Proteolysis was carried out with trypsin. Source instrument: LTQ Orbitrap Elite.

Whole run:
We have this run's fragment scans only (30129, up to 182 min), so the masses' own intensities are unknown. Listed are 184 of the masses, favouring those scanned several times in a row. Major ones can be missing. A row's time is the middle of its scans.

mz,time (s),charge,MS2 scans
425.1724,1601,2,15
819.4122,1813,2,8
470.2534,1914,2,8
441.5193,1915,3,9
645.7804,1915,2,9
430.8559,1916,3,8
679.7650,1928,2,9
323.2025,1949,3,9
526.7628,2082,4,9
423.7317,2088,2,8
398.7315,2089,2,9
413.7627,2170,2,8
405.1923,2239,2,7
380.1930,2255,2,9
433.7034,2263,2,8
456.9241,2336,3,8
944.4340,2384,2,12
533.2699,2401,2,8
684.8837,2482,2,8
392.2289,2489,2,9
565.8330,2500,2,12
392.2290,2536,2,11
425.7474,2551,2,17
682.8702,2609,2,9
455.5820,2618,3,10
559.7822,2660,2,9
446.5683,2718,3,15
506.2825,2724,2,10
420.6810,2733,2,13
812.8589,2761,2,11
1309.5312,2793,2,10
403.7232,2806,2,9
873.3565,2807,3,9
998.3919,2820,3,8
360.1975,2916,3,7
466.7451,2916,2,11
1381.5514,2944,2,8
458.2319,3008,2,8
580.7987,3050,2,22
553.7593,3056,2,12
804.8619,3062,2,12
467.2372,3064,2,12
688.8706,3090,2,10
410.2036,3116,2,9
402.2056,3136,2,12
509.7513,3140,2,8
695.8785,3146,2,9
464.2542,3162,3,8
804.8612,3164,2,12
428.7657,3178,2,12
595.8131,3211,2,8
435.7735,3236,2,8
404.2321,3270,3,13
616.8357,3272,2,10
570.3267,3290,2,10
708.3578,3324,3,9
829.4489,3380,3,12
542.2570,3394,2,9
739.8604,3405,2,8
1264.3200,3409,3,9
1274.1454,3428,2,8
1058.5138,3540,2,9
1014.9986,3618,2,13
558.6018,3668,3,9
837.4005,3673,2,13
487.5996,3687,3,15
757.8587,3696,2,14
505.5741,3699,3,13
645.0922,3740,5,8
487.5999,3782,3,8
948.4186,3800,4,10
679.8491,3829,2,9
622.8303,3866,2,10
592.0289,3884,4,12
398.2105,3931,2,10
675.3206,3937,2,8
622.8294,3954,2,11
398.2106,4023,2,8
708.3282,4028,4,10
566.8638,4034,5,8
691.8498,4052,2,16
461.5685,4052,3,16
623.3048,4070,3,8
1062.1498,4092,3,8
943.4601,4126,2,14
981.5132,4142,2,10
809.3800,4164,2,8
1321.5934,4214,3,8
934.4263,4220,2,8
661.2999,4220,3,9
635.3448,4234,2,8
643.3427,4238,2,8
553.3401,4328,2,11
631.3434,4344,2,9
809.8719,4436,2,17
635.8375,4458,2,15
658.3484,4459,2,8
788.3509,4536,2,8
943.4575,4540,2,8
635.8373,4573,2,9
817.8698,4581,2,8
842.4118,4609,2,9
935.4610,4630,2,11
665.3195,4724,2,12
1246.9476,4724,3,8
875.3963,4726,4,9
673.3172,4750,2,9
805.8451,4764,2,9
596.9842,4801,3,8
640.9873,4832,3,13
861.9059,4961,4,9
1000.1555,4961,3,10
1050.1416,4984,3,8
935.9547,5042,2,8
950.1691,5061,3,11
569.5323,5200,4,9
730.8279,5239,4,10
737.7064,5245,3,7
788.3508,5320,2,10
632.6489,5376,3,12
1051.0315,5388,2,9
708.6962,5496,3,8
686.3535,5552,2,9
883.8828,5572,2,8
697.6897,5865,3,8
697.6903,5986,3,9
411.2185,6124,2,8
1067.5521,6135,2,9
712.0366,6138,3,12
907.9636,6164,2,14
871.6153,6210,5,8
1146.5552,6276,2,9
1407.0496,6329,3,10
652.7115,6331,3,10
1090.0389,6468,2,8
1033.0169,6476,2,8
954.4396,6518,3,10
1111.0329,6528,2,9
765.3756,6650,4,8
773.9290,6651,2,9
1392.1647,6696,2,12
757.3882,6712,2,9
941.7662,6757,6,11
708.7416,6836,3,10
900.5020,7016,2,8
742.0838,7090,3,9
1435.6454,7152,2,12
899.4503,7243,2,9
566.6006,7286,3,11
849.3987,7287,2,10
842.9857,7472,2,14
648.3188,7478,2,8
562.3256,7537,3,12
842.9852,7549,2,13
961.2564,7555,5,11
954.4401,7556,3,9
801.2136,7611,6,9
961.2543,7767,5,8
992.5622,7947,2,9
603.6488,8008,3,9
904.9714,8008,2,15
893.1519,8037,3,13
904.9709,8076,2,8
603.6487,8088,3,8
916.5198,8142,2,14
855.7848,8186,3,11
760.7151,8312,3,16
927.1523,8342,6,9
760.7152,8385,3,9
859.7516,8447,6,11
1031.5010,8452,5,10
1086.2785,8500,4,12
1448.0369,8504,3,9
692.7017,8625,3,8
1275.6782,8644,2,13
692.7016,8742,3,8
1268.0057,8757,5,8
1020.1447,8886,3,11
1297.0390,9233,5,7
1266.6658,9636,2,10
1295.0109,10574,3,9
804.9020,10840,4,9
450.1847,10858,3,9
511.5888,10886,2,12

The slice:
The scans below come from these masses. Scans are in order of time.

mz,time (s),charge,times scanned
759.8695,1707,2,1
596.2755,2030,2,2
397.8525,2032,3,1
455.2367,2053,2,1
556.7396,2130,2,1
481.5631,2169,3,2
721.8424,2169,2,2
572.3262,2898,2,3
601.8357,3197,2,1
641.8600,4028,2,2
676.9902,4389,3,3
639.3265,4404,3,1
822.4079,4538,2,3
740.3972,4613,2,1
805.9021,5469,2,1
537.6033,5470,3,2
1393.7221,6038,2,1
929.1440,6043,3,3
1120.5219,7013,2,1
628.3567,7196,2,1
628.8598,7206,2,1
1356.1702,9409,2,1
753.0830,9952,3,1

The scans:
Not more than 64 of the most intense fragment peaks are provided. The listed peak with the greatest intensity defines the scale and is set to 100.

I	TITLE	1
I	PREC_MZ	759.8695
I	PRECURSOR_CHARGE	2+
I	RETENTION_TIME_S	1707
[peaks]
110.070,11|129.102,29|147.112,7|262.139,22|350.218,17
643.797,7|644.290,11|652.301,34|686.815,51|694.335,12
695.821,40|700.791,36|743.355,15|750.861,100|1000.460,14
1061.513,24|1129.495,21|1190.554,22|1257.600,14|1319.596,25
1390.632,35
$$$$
Top candidate: KAEEGEVQEEKDK - 0.99
Identified fragments: y1 at 147.112; y2 at 262.139; y9 at 1061.513; y10 at 1190.554; y11 at 1319.596; y12 at 1390.632; y12^2 at 695.821; b6 at 644.290; b7 at 743.355; b9 at 1000.460; b10 at 1129.495; b11 at 1257.600; b12^2 at 686.815; y1-18 at 129.102; prec-18^2 at 750.861

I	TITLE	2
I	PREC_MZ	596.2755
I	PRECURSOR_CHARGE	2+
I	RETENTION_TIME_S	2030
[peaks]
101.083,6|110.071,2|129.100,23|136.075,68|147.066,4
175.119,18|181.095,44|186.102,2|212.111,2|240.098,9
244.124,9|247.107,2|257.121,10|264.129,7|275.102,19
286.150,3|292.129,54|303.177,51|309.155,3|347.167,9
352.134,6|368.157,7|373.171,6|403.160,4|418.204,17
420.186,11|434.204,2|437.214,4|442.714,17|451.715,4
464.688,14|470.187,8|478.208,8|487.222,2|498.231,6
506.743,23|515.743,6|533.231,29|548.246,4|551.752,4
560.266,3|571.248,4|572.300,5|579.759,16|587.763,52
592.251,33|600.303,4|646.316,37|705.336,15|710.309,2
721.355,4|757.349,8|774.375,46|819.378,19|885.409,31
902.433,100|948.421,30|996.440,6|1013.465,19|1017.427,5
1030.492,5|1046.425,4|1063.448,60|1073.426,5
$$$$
Top candidate: KDENINMGDR - 0.99
Identified fragments: y1 at 175.119; y3 at 347.167; y4 at 478.208; y5 at 592.251; y6 at 705.336; y7 at 819.378; y8 at 948.421; y9 at 1063.448; b3 at 373.171; b4 at 487.222; b5 at 600.303; b9 at 1017.427; y9-17 at 1046.425; b4-17 at 470.187; prec-17^2 at 587.763

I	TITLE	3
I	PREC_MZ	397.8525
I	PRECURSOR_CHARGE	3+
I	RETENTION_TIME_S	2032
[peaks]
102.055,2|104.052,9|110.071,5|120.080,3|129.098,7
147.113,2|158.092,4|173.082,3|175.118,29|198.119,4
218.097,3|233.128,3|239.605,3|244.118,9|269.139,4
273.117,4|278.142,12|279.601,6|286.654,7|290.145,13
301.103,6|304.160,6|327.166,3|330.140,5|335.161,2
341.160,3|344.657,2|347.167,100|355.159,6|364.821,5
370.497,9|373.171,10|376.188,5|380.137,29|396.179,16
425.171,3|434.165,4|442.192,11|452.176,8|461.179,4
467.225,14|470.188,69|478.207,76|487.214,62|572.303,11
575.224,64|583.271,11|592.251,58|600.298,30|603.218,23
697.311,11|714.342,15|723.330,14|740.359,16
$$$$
Same neutral mass as scan 2, in a different charge state and at about the same time. Shared peaks include scan 2's b3, b4, b5, y1, y3, y4 and y5.
Top candidate: KDENINMGDR - 0.99
Identified fragments: y1 at 175.118; y2 at 290.145; y3 at 347.167; y4 at 478.207; y4^2 at 239.605; y5 at 592.251; b3 at 373.171; b4 at 487.214; b5 at 600.298; b6 at 714.342; y1-17 at 158.092; y2-17 at 273.117; y3-17 at 330.140; y4-17 at 461.179; y5-17 at 575.224; y6-17^2 at 344.657; b3-18 at 355.159; b4-17 at 470.188; b5-17 at 583.271; b6-17 at 697.311; a5 at 572.303; immonium E at 102.055; immonium M at 104.052

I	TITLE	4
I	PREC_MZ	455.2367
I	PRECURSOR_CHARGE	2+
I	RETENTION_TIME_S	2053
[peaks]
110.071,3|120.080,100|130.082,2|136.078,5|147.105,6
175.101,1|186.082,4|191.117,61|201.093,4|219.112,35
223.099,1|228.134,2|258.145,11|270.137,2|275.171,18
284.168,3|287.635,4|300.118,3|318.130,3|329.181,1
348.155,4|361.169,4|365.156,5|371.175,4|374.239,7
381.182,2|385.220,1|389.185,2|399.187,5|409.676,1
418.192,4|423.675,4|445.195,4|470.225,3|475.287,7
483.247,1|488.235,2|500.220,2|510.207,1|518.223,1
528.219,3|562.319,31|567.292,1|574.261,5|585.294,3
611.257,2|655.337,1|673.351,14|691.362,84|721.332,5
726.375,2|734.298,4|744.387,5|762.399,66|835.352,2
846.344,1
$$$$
Top candidate: FAESTVQK - 0.99
Identified fragments: y2 at 275.171; y3 at 374.239; y4 at 475.287; y5 at 562.319; y6 at 691.362; y7 at 762.399; b2 at 219.112; b3 at 348.155; y2-17 at 258.145; y6-18 at 673.351; y7-18 at 744.387; b5-18 at 518.223; a2 at 191.117; VQ internal at 228.134; EST-18 internal at 300.118; EST internal at 318.130; TVQ internal at 329.181; immonium F at 120.080

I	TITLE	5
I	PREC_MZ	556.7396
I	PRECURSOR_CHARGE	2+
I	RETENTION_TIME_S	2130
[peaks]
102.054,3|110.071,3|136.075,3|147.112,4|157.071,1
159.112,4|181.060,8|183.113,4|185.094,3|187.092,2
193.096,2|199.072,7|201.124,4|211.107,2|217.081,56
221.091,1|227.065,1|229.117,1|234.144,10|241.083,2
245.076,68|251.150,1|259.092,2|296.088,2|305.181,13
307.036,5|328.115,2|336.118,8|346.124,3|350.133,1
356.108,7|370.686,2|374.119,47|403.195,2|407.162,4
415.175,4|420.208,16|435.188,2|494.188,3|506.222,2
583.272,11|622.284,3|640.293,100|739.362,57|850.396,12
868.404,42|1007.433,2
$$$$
Top candidate: DEEVGYDASK - 0.99
Identified fragments: y1 at 147.112; y2 at 234.144; y3 at 305.181; y4 at 420.208; y5 at 583.272; y6 at 640.293; y7 at 739.362; y8 at 868.404; b2 at 245.076; b3 at 374.119; y6-18 at 622.284; y8-18 at 850.396; b2-18 at 227.065; b3-18 at 356.108; a2 at 217.081; a3 at 346.124; GY-28 internal at 193.096; EV-28 internal at 201.124; EV-18 internal at 211.107; GY internal at 221.091; EV internal at 229.117; EE-18 internal at 241.083; EE internal at 259.092; GYD internal at 336.118; YDA internal at 350.133; VGYD internal at 435.188; immonium E at 102.054; immonium Y at 136.075

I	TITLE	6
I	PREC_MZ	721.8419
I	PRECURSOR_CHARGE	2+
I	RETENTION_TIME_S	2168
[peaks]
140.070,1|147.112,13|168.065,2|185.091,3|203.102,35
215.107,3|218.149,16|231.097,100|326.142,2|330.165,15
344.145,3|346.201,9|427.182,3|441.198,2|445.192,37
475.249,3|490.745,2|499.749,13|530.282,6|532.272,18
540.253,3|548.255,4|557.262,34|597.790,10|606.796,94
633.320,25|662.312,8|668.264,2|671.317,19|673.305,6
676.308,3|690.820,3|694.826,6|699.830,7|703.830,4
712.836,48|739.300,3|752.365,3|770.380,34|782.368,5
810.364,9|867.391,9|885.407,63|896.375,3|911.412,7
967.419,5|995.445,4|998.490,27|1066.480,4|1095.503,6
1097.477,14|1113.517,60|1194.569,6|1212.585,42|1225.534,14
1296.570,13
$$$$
Top candidate: TEVDIDHTGEQAK - 0.99
Identified fragments: y1 at 147.112; y2 at 218.149; y4 at 475.249; y5 at 532.272; y6 at 633.320; y7 at 770.380; y8 at 885.407; y9 at 998.490; y9^2 at 499.749; y10 at 1113.517; y10^2 at 557.262; y11 at 1212.585; y11^2 at 606.796; y12^2 at 671.317; b2 at 231.097; b3 at 330.165; b4 at 445.192; b6 at 673.305; b7 at 810.364; b8 at 911.412; b10 at 1097.477; b11 at 1225.534; b12 at 1296.570; y7-18 at 752.365; y8-18 at 867.391; y9-18^2 at 490.745; y10-18 at 1095.503; y10-18^2 at 548.255; y11-18 at 1194.569; y11-18^2 at 597.790; y12-18^2 at 662.312; b4-18 at 427.182; a2 at 203.102; a7 at 782.368; prec-18^2 at 712.836; EVD internal at 344.145

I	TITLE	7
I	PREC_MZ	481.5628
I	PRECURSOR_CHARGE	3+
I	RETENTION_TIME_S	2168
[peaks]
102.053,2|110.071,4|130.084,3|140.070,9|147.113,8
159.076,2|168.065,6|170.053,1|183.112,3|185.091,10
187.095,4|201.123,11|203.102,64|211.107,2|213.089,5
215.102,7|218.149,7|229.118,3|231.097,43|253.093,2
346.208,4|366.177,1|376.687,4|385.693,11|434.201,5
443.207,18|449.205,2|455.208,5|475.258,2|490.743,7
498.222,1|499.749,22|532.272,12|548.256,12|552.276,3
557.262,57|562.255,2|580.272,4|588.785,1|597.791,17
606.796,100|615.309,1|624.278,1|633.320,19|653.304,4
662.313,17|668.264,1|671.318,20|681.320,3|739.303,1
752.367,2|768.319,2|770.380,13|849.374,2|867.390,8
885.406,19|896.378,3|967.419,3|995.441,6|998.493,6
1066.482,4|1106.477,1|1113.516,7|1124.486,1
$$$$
Same neutral mass as scan 6, at another charge and at about the same time. Recurring here: scan 6's y7, y8, y9, y9^2, y10, y10^2, y11^2 and y12^2.
Top candidate: TEVDIDHTGEQAK - 0.99
Identified fragments: y1 at 147.113; y2 at 218.149; y3 at 346.208; y5 at 532.272; y6 at 633.320; y7 at 770.380; y7^2 at 385.693; y8 at 885.406; y8^2 at 443.207; y9 at 998.493; y9^2 at 499.749; y10 at 1113.516; y10^2 at 557.262; y11^2 at 606.796; y12^2 at 671.318; b2 at 231.097; y1-17 at 130.084; y2-17 at 201.123; y6-18 at 615.309; y7-18 at 752.367; y7-18^2 at 376.687; y8-18 at 867.390; y8-18^2 at 434.201; y9-18^2 at 490.743; y10-18^2 at 548.256; y11-18^2 at 597.791; y12-18^2 at 662.313; b2-18 at 213.089; a2 at 203.102; TG internal at 159.076; EV-18 internal at 211.107; VD internal at 215.102; EV internal at 229.118; DH internal at 253.093; IDH internal at 366.177; immonium H at 110.071

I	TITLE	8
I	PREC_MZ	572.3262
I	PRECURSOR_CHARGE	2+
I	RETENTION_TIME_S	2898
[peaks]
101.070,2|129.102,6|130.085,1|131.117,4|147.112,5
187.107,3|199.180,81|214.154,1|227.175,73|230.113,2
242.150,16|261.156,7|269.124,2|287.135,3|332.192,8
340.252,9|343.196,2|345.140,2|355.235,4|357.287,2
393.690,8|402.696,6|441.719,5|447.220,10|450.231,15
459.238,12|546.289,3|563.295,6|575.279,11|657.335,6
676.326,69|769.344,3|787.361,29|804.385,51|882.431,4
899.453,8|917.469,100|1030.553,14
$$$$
Top candidate: LLLQTQDANK - 0.90
Identified fragments: y1 at 147.112; y2 at 261.156; y3 at 332.192; y4 at 447.220; y5 at 575.279; y6 at 676.326; y7 at 804.385; y7^2 at 402.696; y8 at 917.469; y8^2 at 459.238; y9 at 1030.553; b2 at 227.175; y1-18 at 129.102; y1-17 at 130.085; y7-17 at 787.361; y7-18^2 at 393.690; y8-18 at 899.453; y8-18^2 at 450.231; a2 at 199.180; LQ-28 internal at 214.154; QT internal at 230.113; LQ internal at 242.150; LQT internal at 343.196; TQD internal at 345.140; LLQ internal at 355.235; immonium Q at 101.070

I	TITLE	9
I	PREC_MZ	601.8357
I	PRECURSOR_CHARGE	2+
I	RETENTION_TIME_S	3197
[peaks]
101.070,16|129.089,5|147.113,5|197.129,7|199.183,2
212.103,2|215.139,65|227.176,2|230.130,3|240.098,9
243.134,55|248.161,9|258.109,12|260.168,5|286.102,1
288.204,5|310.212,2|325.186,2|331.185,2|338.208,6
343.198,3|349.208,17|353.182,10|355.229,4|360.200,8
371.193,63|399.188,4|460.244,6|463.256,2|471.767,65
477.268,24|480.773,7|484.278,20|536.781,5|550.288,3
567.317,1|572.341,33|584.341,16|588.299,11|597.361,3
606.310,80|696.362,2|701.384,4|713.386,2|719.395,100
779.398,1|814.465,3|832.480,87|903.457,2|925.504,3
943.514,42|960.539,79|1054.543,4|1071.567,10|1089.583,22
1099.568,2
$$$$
Top candidate: LEQLIEQTTK - 0.99
Identified fragments: y1 at 147.113; y2 at 248.161; y3 at 349.208; y4 at 477.268; y5 at 606.310; y6 at 719.395; y6^2 at 360.200; y7 at 832.480; y8 at 960.539; y8^2 at 480.773; y9 at 1089.583; b2 at 243.134; b3 at 371.193; b4 at 484.278; b5 at 597.361; y4-17 at 460.244; y5-18 at 588.299; y6-18 at 701.384; y7-18 at 814.465; y8-17 at 943.514; y8-18^2 at 471.767; y9-18 at 1071.567; y9-17^2 at 536.781; b3-18 at 353.182; a2 at 215.139; a3 at 343.198; LI-28 internal at 199.183; LI internal at 227.176; EQ-18 internal at 240.098; EQ internal at 258.109; immonium Q at 101.070

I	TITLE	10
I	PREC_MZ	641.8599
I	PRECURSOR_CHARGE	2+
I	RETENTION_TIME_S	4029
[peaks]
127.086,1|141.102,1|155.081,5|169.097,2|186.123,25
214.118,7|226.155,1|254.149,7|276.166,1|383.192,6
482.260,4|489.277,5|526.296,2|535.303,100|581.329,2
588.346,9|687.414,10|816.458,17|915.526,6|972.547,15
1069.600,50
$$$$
Top candidate: NVPGVEVVNVTR - 0.99
Identified fragments: y2 at 276.166; y4 at 489.277; y5 at 588.346; y6 at 687.414; y7 at 816.458; y8 at 915.526; y9 at 972.547; y10 at 1069.600; y10^2 at 535.303; b2 at 214.118; y10-18^2 at 526.296; a2 at 186.123; PG-28 internal at 127.086; PG internal at 155.081; VPG internal at 254.149; PGVE internal at 383.192; PGVEV internal at 482.260; PGVEVV internal at 581.329

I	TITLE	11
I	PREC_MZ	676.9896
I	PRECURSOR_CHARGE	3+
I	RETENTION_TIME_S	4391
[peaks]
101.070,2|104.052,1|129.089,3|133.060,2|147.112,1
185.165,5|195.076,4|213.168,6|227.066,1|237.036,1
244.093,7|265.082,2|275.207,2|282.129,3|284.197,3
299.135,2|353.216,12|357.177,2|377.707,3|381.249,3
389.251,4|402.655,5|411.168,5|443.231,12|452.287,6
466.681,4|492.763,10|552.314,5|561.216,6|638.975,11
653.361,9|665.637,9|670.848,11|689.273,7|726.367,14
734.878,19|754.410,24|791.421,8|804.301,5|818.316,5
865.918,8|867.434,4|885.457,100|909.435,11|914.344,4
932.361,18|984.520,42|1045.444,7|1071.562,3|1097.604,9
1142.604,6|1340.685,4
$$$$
Top candidate: NPSC(mmts)IQDQIVMTTYNKK - 0.98
Identified fragments: y1 at 147.112; y2 at 275.207; y3 at 389.251; y4 at 552.314; y5 at 653.361; y6 at 754.410; y6^2 at 377.707; y7 at 885.457; y7^2 at 443.231; y8 at 984.520; y8^2 at 492.763; y9 at 1097.604; y11 at 1340.685; y11^2 at 670.848; y12^2 at 734.878; y13^2 at 791.421; y14^2 at 865.918; y15^2 at 909.435; y16^3 at 638.975; b3 at 299.135; b5 at 561.216; b6 at 689.273; b7 at 804.301; b8 at 932.361; b9 at 1045.444; y7-18 at 867.434; y12-17^2 at 726.367; b2-17 at 195.076; b8-18 at 914.344; SC(mmts) internal at 237.036; QD internal at 244.093; IQD internal at 357.177; immonium Q at 101.070; immonium M at 104.052

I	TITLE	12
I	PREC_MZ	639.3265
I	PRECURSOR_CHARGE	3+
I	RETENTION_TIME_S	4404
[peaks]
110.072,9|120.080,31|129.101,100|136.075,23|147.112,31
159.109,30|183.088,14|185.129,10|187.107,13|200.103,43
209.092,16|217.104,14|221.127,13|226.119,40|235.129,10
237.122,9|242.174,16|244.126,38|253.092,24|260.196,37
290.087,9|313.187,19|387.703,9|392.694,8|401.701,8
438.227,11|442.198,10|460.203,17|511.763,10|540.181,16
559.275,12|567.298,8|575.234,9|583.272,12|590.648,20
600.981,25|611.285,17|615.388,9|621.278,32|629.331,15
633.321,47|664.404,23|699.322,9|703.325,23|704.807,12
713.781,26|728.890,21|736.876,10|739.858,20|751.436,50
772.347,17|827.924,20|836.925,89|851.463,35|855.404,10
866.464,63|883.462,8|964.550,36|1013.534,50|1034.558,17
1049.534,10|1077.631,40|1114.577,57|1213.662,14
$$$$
Top candidate: DKTDDKVTFDSGYAILK - 0.99
Identified fragments: y1 at 147.112; y2 at 260.196; y6 at 664.404; y7 at 751.436; y8 at 866.464; y9 at 1013.534; y10 at 1114.577; y11 at 1213.662; y13^2 at 728.890; y15^2 at 836.925; y16^3 at 600.981; b2 at 244.126; b4 at 460.203; b5 at 575.234; b6 at 703.325; b7^2 at 401.701; b10^2 at 583.272; b14^2 at 772.347; y1-18 at 129.101; y15-18^2 at 827.924; b2-18 at 226.119; b4-18 at 442.198; b7-18^2 at 392.694; prec-18^3 at 633.321; AI internal at 185.129; immonium F at 120.080; immonium Y at 136.075

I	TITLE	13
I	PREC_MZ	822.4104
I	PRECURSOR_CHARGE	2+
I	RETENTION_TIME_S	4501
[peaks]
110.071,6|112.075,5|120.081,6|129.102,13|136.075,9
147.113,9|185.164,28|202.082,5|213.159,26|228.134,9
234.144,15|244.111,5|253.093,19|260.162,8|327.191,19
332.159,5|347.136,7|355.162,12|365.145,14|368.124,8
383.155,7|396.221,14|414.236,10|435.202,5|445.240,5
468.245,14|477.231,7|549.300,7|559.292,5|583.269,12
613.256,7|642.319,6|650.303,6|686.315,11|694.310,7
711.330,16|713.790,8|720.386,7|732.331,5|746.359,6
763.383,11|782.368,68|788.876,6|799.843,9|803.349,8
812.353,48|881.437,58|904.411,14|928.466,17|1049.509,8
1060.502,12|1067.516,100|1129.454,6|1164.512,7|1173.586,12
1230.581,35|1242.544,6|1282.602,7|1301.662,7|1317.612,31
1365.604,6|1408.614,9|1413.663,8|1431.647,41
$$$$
Top candidate: VLNSYWVAQDGTYK - 0.99
Identified fragments: y1 at 147.113; y4 at 468.245; y5 at 583.269; y6 at 711.330; y7 at 782.368; y8 at 881.437; y9 at 1067.516; y10 at 1230.581; y11 at 1317.612; y12 at 1431.647; b2 at 213.159; b4 at 414.236; b6 at 763.383; y1-18 at 129.102; y6-17 at 694.310; y9-18 at 1049.509; y11-18^2 at 650.303; b4-18 at 396.221; b5-18 at 559.292; b6-17 at 746.359; a2 at 185.164; NS internal at 202.082; LN internal at 228.134; NSY-18 internal at 347.136; NSY internal at 365.145; immonium Y at 136.075

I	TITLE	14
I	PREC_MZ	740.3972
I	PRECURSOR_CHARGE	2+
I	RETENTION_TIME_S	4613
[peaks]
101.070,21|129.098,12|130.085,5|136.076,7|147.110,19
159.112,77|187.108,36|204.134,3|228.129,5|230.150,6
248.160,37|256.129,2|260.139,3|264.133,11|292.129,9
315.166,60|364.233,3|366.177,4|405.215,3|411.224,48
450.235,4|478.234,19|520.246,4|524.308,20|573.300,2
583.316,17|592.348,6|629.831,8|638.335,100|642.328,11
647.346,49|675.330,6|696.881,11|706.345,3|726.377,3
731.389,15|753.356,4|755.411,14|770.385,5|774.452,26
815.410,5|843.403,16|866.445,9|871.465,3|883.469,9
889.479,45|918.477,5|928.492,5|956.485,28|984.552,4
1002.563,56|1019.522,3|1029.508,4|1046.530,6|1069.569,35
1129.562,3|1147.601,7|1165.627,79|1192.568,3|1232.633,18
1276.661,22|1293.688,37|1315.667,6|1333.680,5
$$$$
Top candidate: SVQYLDHLIYTK - 0.75 or SVQYIDHLIYTK - 0.25
Identified fragments, taking the likeliest candidate: y2 at 248.160; y3 at 411.224; y4 at 524.308; y6 at 774.452; y7 at 889.479; y8 at 1002.563; y9 at 1165.627; y9^2 at 583.316; y10 at 1293.688; y10^2 at 647.346; y11^2 at 696.881; b2 at 187.108; b3 at 315.166; b4 at 478.234; b6 at 706.345; b7 at 843.403; b8 at 956.485; b9 at 1069.569; b10 at 1232.633; b11 at 1333.680; y1-17 at 130.085; y2-18 at 230.150; y7-18 at 871.465; y8-18 at 984.552; y10-17 at 1276.661; y10-18^2 at 638.335; b5-18 at 573.300; b11-18 at 1315.667; a2 at 159.112; a4 at 450.235; a7 at 815.410; a8 at 928.492; prec-18^2 at 731.389; QY-28 internal at 264.133; QY internal at 292.129; HLI internal at 364.233; LDH internal at 366.177; QYL internal at 405.215; immonium Q at 101.070; immonium Y at 136.076

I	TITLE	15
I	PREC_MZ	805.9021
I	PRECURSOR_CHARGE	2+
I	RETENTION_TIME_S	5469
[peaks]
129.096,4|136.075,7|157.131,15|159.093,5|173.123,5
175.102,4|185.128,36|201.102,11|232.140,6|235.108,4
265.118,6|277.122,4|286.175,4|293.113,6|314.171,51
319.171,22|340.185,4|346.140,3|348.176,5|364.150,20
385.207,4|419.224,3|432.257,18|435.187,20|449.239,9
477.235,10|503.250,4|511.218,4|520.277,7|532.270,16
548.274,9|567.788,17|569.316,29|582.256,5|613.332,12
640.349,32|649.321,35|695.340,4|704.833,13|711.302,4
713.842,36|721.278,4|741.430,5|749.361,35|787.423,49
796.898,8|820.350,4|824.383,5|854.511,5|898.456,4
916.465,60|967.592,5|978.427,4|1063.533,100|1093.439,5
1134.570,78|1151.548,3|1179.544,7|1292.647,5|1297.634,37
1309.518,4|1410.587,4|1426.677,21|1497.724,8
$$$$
Top candidate: IAEYAFEFAHLSGR - 0.65 or LAEYAFEFAHLSGR - 0.35
Identified fragments, taking the likeliest candidate: y2 at 232.140; y3 at 319.171; y4 at 432.257; y5 at 569.316; y6 at 640.349; y7 at 787.423; y8 at 916.465; y9 at 1063.533; y9^2 at 532.270; y10 at 1134.570; y10^2 at 567.788; y11 at 1297.634; y11^2 at 649.321; y12 at 1426.677; y12^2 at 713.842; y13 at 1497.724; y13^2 at 749.361; b2 at 185.128; b3 at 314.171; b4 at 477.235; b5 at 548.274; b6 at 695.340; b7 at 824.383; b10 at 1179.544; y7-18^2 at 385.207; y8-18 at 898.456; y12-18^2 at 704.833; a2 at 157.131; a3 at 286.175; a4 at 449.239; a5 at 520.277; a10 at 1151.548; prec-18^2 at 796.898; YA internal at 235.108; EY-28 internal at 265.118; EY internal at 293.113; AEY-18 internal at 346.140; AEY internal at 364.150; AEYA internal at 435.187; EYAF internal at 511.218; immonium Y at 136.075

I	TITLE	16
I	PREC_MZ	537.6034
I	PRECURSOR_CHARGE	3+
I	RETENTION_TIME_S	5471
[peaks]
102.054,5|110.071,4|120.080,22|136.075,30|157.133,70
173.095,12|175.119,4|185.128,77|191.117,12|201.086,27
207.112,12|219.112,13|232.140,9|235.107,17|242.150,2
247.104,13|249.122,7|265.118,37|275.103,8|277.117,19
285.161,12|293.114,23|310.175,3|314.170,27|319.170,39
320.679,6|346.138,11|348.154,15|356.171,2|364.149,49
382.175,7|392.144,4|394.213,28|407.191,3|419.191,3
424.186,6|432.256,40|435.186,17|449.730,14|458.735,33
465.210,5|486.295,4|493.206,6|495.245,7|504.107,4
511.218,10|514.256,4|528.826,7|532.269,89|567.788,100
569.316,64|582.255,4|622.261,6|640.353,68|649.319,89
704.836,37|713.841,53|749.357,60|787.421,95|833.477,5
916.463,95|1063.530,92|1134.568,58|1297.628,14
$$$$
Top candidate: IAEYAFEFAHLSGR - 0.65 or LAEYAFEFAHLSGR - 0.35
Identified fragments, taking the likeliest candidate: y1 at 175.119; y2 at 232.140; y3 at 319.170; y4 at 432.256; y5 at 569.316; y5^2 at 285.161; y6 at 640.353; y6^2 at 320.679; y7 at 787.421; y7^2 at 394.213; y8 at 916.463; y8^2 at 458.735; y9 at 1063.530; y9^2 at 532.269; y10 at 1134.568; y10^2 at 567.788; y11 at 1297.628; y11^2 at 649.319; y12^2 at 713.841; y13^2 at 749.357; b2 at 185.128; b3 at 314.170; y8-18^2 at 449.730; y12-18^2 at 704.836; a2 at 157.133; AF-28 internal at 191.117; AE internal at 201.086; YA-28 internal at 207.112; AF internal at 219.112; YA internal at 235.107; FE-28 internal at 249.122; EY-28 internal at 265.118; EY-18 internal at 275.103; FE internal at 277.117; EY internal at 293.114; AEY-18 internal at 346.138; AFE internal at 348.154; FAH internal at 356.171; AEY internal at 364.149; YAF internal at 382.175; FEF internal at 424.186; AEYA internal at 435.186; EYAF internal at 511.218; immonium E at 102.054; immonium H at 110.071; immonium F at 120.080; immonium Y at 136.075

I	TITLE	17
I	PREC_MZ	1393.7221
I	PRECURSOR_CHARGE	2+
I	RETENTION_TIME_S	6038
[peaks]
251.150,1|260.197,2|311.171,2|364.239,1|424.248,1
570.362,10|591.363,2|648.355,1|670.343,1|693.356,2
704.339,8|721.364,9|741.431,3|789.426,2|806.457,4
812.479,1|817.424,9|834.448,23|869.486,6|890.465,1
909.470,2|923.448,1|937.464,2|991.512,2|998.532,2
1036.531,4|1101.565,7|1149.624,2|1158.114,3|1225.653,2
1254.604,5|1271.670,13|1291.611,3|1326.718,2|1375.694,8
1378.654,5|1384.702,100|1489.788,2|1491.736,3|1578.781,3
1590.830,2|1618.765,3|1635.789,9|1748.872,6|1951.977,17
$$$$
Top candidate: QDGGIIHLPTYTYTNLEGAGNPNVIK isolated at M+1 - 0.90
Identified fragments: y2 at 260.197; y5 at 570.362; y7 at 741.431; y8 at 812.479; y9 at 869.486; y10 at 998.532; y12 at 1225.653; y13 at 1326.718; y14 at 1489.788; y15 at 1590.830; y18 at 1951.977; y20^2 at 1101.565; y21^2 at 1158.114; y24^2 at 1271.670; b7 at 721.364; b8 at 834.448; b7-17 at 704.339; b8-17 at 817.424; b24-18^2 at 1254.604; a8 at 806.457; prec-17^2 at 1384.702; IH internal at 251.150; PNV internal at 311.171

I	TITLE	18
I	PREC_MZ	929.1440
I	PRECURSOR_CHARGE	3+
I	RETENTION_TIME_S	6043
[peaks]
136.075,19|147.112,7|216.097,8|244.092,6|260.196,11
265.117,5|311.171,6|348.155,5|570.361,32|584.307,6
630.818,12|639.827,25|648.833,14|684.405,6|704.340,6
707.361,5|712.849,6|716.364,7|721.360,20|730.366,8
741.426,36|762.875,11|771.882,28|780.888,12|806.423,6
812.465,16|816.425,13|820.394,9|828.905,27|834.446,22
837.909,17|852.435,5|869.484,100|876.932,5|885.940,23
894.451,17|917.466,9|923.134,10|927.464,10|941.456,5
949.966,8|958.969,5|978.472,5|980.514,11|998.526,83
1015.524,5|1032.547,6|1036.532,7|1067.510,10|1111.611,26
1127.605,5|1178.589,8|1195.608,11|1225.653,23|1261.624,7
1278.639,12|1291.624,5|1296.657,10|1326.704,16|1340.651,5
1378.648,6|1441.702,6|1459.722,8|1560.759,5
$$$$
Top candidate: QDGGIIHLPTYTYTNLEGAGNPNVIK - 0.99
Identified fragments: y1 at 147.112; y2 at 260.196; y5 at 570.361; y6 at 684.405; y7 at 741.426; y8 at 812.465; y9 at 869.484; y10 at 998.526; y11 at 1111.611; y12 at 1225.653; y13 at 1326.704; b2 at 244.092; b6 at 584.307; b7 at 721.360; b8 at 834.446; b10 at 1032.547; b11 at 1195.608; b12 at 1296.657; b12^2 at 648.833; b13 at 1459.722; b13^2 at 730.366; b14 at 1560.759; b14^2 at 780.888; b15^2 at 837.909; b16^2 at 894.451; b17^2 at 958.969; y10-18 at 980.514; b7-17 at 704.340; b10-17 at 1015.524; b11-17 at 1178.589; b12-18 at 1278.639; b12-18^2 at 639.827; b13-18 at 1441.702; b14-18^2 at 771.882; b15-18^2 at 828.905; b16-17^2 at 885.940; b17-18^2 at 949.966; b18-18^2 at 978.472; a2 at 216.097; prec-18^3 at 923.134; TY internal at 265.117; PNV internal at 311.171; immonium Y at 136.075

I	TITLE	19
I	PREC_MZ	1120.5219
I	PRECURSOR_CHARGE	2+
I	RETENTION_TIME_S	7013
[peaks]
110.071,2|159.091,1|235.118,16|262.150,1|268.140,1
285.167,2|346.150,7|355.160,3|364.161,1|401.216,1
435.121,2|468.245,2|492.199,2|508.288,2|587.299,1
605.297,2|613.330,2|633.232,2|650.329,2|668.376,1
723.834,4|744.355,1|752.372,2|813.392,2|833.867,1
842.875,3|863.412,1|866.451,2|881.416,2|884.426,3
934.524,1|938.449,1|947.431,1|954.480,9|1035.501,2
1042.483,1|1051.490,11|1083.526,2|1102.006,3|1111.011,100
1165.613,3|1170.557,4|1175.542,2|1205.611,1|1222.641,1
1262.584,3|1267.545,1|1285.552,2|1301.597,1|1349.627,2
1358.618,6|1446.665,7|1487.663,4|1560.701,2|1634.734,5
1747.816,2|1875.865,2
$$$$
Top candidate: HPEQLFEGMSEPWYFVSR isolated at M+1 - 0.99
Identified fragments: y2 at 262.150; y4 at 508.288; y7 at 954.480; y8 at 1083.526; y9 at 1170.557; y10 at 1301.597; y11 at 1358.618; y12 at 1487.663; y13 at 1634.734; y14 at 1747.816; y15 at 1875.865; y17^2 at 1051.490; b2 at 235.118; b3 at 364.161; b6 at 752.372; b7 at 881.416; b11 at 1285.552; y17-18^2 at 1042.483; b3-18 at 346.150; b5-18 at 587.299; b7-18 at 863.412; b11-18 at 1267.545; prec-18^2 at 1111.011; PEQ internal at 355.160; PEQL internal at 468.245; PEQLFE internal at 744.355; immonium H at 110.071; immonium W at 159.091

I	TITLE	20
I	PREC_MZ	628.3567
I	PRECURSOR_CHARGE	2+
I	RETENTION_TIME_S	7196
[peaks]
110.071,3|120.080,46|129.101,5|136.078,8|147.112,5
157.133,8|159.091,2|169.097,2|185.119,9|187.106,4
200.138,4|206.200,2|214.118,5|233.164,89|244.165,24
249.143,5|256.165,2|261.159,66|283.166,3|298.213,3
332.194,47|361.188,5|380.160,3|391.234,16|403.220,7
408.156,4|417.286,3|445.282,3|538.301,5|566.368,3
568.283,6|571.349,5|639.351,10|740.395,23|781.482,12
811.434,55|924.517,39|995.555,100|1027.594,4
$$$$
Top candidate: FLALATTFFPK - 0.99
Identified fragments: y1 at 147.112; y2 at 244.165; y3 at 391.234; y4 at 538.301; y5 at 639.351; y6 at 740.395; y7 at 811.434; y8 at 924.517; y9 at 995.555; b2 at 261.159; b3 at 332.194; b4 at 445.282; y1-18 at 129.101; a2 at 233.164; a4 at 417.286; ALA internal at 256.165; LAL internal at 298.213; immonium F at 120.080

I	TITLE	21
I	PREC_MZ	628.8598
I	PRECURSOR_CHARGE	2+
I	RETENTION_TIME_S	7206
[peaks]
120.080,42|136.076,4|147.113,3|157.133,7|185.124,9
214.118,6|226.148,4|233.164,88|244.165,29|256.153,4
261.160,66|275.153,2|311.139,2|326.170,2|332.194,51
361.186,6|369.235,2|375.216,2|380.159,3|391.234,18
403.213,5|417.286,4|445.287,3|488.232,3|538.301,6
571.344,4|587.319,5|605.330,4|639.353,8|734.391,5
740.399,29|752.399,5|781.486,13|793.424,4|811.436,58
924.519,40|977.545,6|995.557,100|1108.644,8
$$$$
Top candidate: FLALATTFFPK isolated at M+1 - 0.99
Identified fragments: y1 at 147.113; y2 at 244.165; y3 at 391.234; y4 at 538.301; y5 at 639.353; y6 at 740.399; y7 at 811.436; y8 at 924.519; y9 at 995.557; y10 at 1108.644; b2 at 261.160; b3 at 332.194; b4 at 445.287; y7-18 at 793.424; y9-18 at 977.545; a2 at 233.164; a4 at 417.286; immonium F at 120.080

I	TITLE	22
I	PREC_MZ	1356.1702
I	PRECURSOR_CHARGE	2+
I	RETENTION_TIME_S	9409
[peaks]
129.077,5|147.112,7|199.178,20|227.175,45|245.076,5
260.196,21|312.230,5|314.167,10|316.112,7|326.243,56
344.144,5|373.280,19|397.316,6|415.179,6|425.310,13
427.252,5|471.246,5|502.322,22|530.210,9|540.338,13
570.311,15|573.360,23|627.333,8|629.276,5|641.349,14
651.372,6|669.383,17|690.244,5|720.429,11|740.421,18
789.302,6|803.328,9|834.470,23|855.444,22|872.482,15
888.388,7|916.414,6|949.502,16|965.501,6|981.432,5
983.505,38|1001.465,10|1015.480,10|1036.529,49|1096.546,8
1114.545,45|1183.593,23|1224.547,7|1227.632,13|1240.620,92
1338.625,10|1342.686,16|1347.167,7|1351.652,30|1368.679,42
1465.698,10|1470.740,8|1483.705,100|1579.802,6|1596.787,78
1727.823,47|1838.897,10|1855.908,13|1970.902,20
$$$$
Top candidate: LLVVDEADQMLDQGFSDNFAEILK isolated at M+1 - 0.99
Identified fragments: y1 at 147.112; y2 at 260.196; y3 at 373.280; y4 at 502.322; y5 at 573.360; y6 at 720.429; y7 at 834.470; y8 at 949.502; y9 at 1036.529; y10 at 1183.593; y11 at 1240.620; y12 at 1368.679; y13 at 1483.705; y14 at 1596.787; y15 at 1727.823; y16 at 1855.908; y17 at 1970.902; b2 at 227.175; b3 at 326.243; b4 at 425.310; b5 at 540.338; b6 at 669.383; b7 at 740.421; b8 at 855.444; b9 at 983.505; b10 at 1114.545; b11 at 1227.632; y12-17 at 1351.652; y13-18 at 1465.698; b6-18 at 651.372; b9-18 at 965.501; b10-18 at 1096.546; a2 at 199.178; a4 at 397.316; prec-17^2 at 1347.167; DE internal at 245.076; LVV internal at 312.230; DEA internal at 316.112; VDE internal at 344.144; VDEA internal at 415.179; LVVD internal at 427.252

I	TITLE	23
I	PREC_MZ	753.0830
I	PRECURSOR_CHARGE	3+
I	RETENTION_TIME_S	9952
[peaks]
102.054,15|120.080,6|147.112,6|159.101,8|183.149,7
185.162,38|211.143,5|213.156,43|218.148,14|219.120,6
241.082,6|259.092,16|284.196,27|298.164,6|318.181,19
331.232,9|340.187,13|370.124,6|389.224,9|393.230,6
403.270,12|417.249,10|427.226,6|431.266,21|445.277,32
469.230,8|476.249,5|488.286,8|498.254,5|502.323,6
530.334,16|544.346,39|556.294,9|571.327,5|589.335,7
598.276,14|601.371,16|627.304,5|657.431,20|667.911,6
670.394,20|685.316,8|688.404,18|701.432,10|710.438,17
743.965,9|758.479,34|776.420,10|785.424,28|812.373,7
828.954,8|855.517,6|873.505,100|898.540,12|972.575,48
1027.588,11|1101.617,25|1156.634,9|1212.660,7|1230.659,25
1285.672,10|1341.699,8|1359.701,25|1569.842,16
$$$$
Top candidate: IVAFVASPIEEEVDTLVNLAK - 0.99
Identified fragments: y1 at 147.112; y2 at 218.148; y3 at 331.232; y4 at 445.277; y5 at 544.346; y6 at 657.431; y7 at 758.479; y8 at 873.505; y9 at 972.575; y10 at 1101.617; y11 at 1230.659; y12 at 1359.701; y14 at 1569.842; y14^2 at 785.424; b3 at 284.196; b4 at 431.266; b5 at 530.334; b6 at 601.371; b7 at 688.404; b9 at 898.540; b10 at 1027.588; b11 at 1156.634; b12 at 1285.672; y11-18 at 1212.660; y12-18 at 1341.699; y14-18^2 at 776.420; b7-18 at 670.394; a2 at 185.162; a4 at 403.270; PI-28 internal at 183.149; PI internal at 211.143; EE-18 internal at 241.082; EE internal at 259.092; VAF internal at 318.181; PIE internal at 340.187; VAFV internal at 417.249; PIEE internal at 469.230; PIEEE internal at 598.276; immonium E at 102.054; immonium F at 120.080

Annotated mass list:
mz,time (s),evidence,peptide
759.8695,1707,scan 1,KAEEGEVQEEKDK
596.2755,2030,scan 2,KDENINMGDR
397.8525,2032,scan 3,KDENINMGDR
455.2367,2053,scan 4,FAESTVQK
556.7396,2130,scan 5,DEEVGYDASK
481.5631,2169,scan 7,TEVDIDHTGEQAK
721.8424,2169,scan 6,TEVDIDHTGEQAK
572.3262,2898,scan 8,LLLQTQDANK
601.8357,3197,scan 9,LEQLIEQTTK
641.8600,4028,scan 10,NVPGVEVVNVTR
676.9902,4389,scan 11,NPSC(mmts)IQDQIVMTTYNKK
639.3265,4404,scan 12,DKTDDKVTFDSGYAILK
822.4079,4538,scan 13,VLNSYWVAQDGTYK
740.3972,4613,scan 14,SVQYLDHLIYTK (I or L uncertain)
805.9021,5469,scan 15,IAEYAFEFAHLSGR (I or L uncertain)
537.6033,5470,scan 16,IAEYAFEFAHLSGR (I or L uncertain)
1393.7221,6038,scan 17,QDGGIIHLPTYTYTNLEGAGNPNVIK isolated at M+1
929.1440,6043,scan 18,QDGGIIHLPTYTYTNLEGAGNPNVIK
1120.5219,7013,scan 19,HPEQLFEGMSEPWYFVSR isolated at M+1
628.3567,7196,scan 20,FLALATTFFPK
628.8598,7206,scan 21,FLALATTFFPK isolated at M+1
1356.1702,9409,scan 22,LLVVDEADQMLDQGFSDNFAEILK isolated at M+1
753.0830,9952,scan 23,IVAFVASPIEEEVDTLVNLAK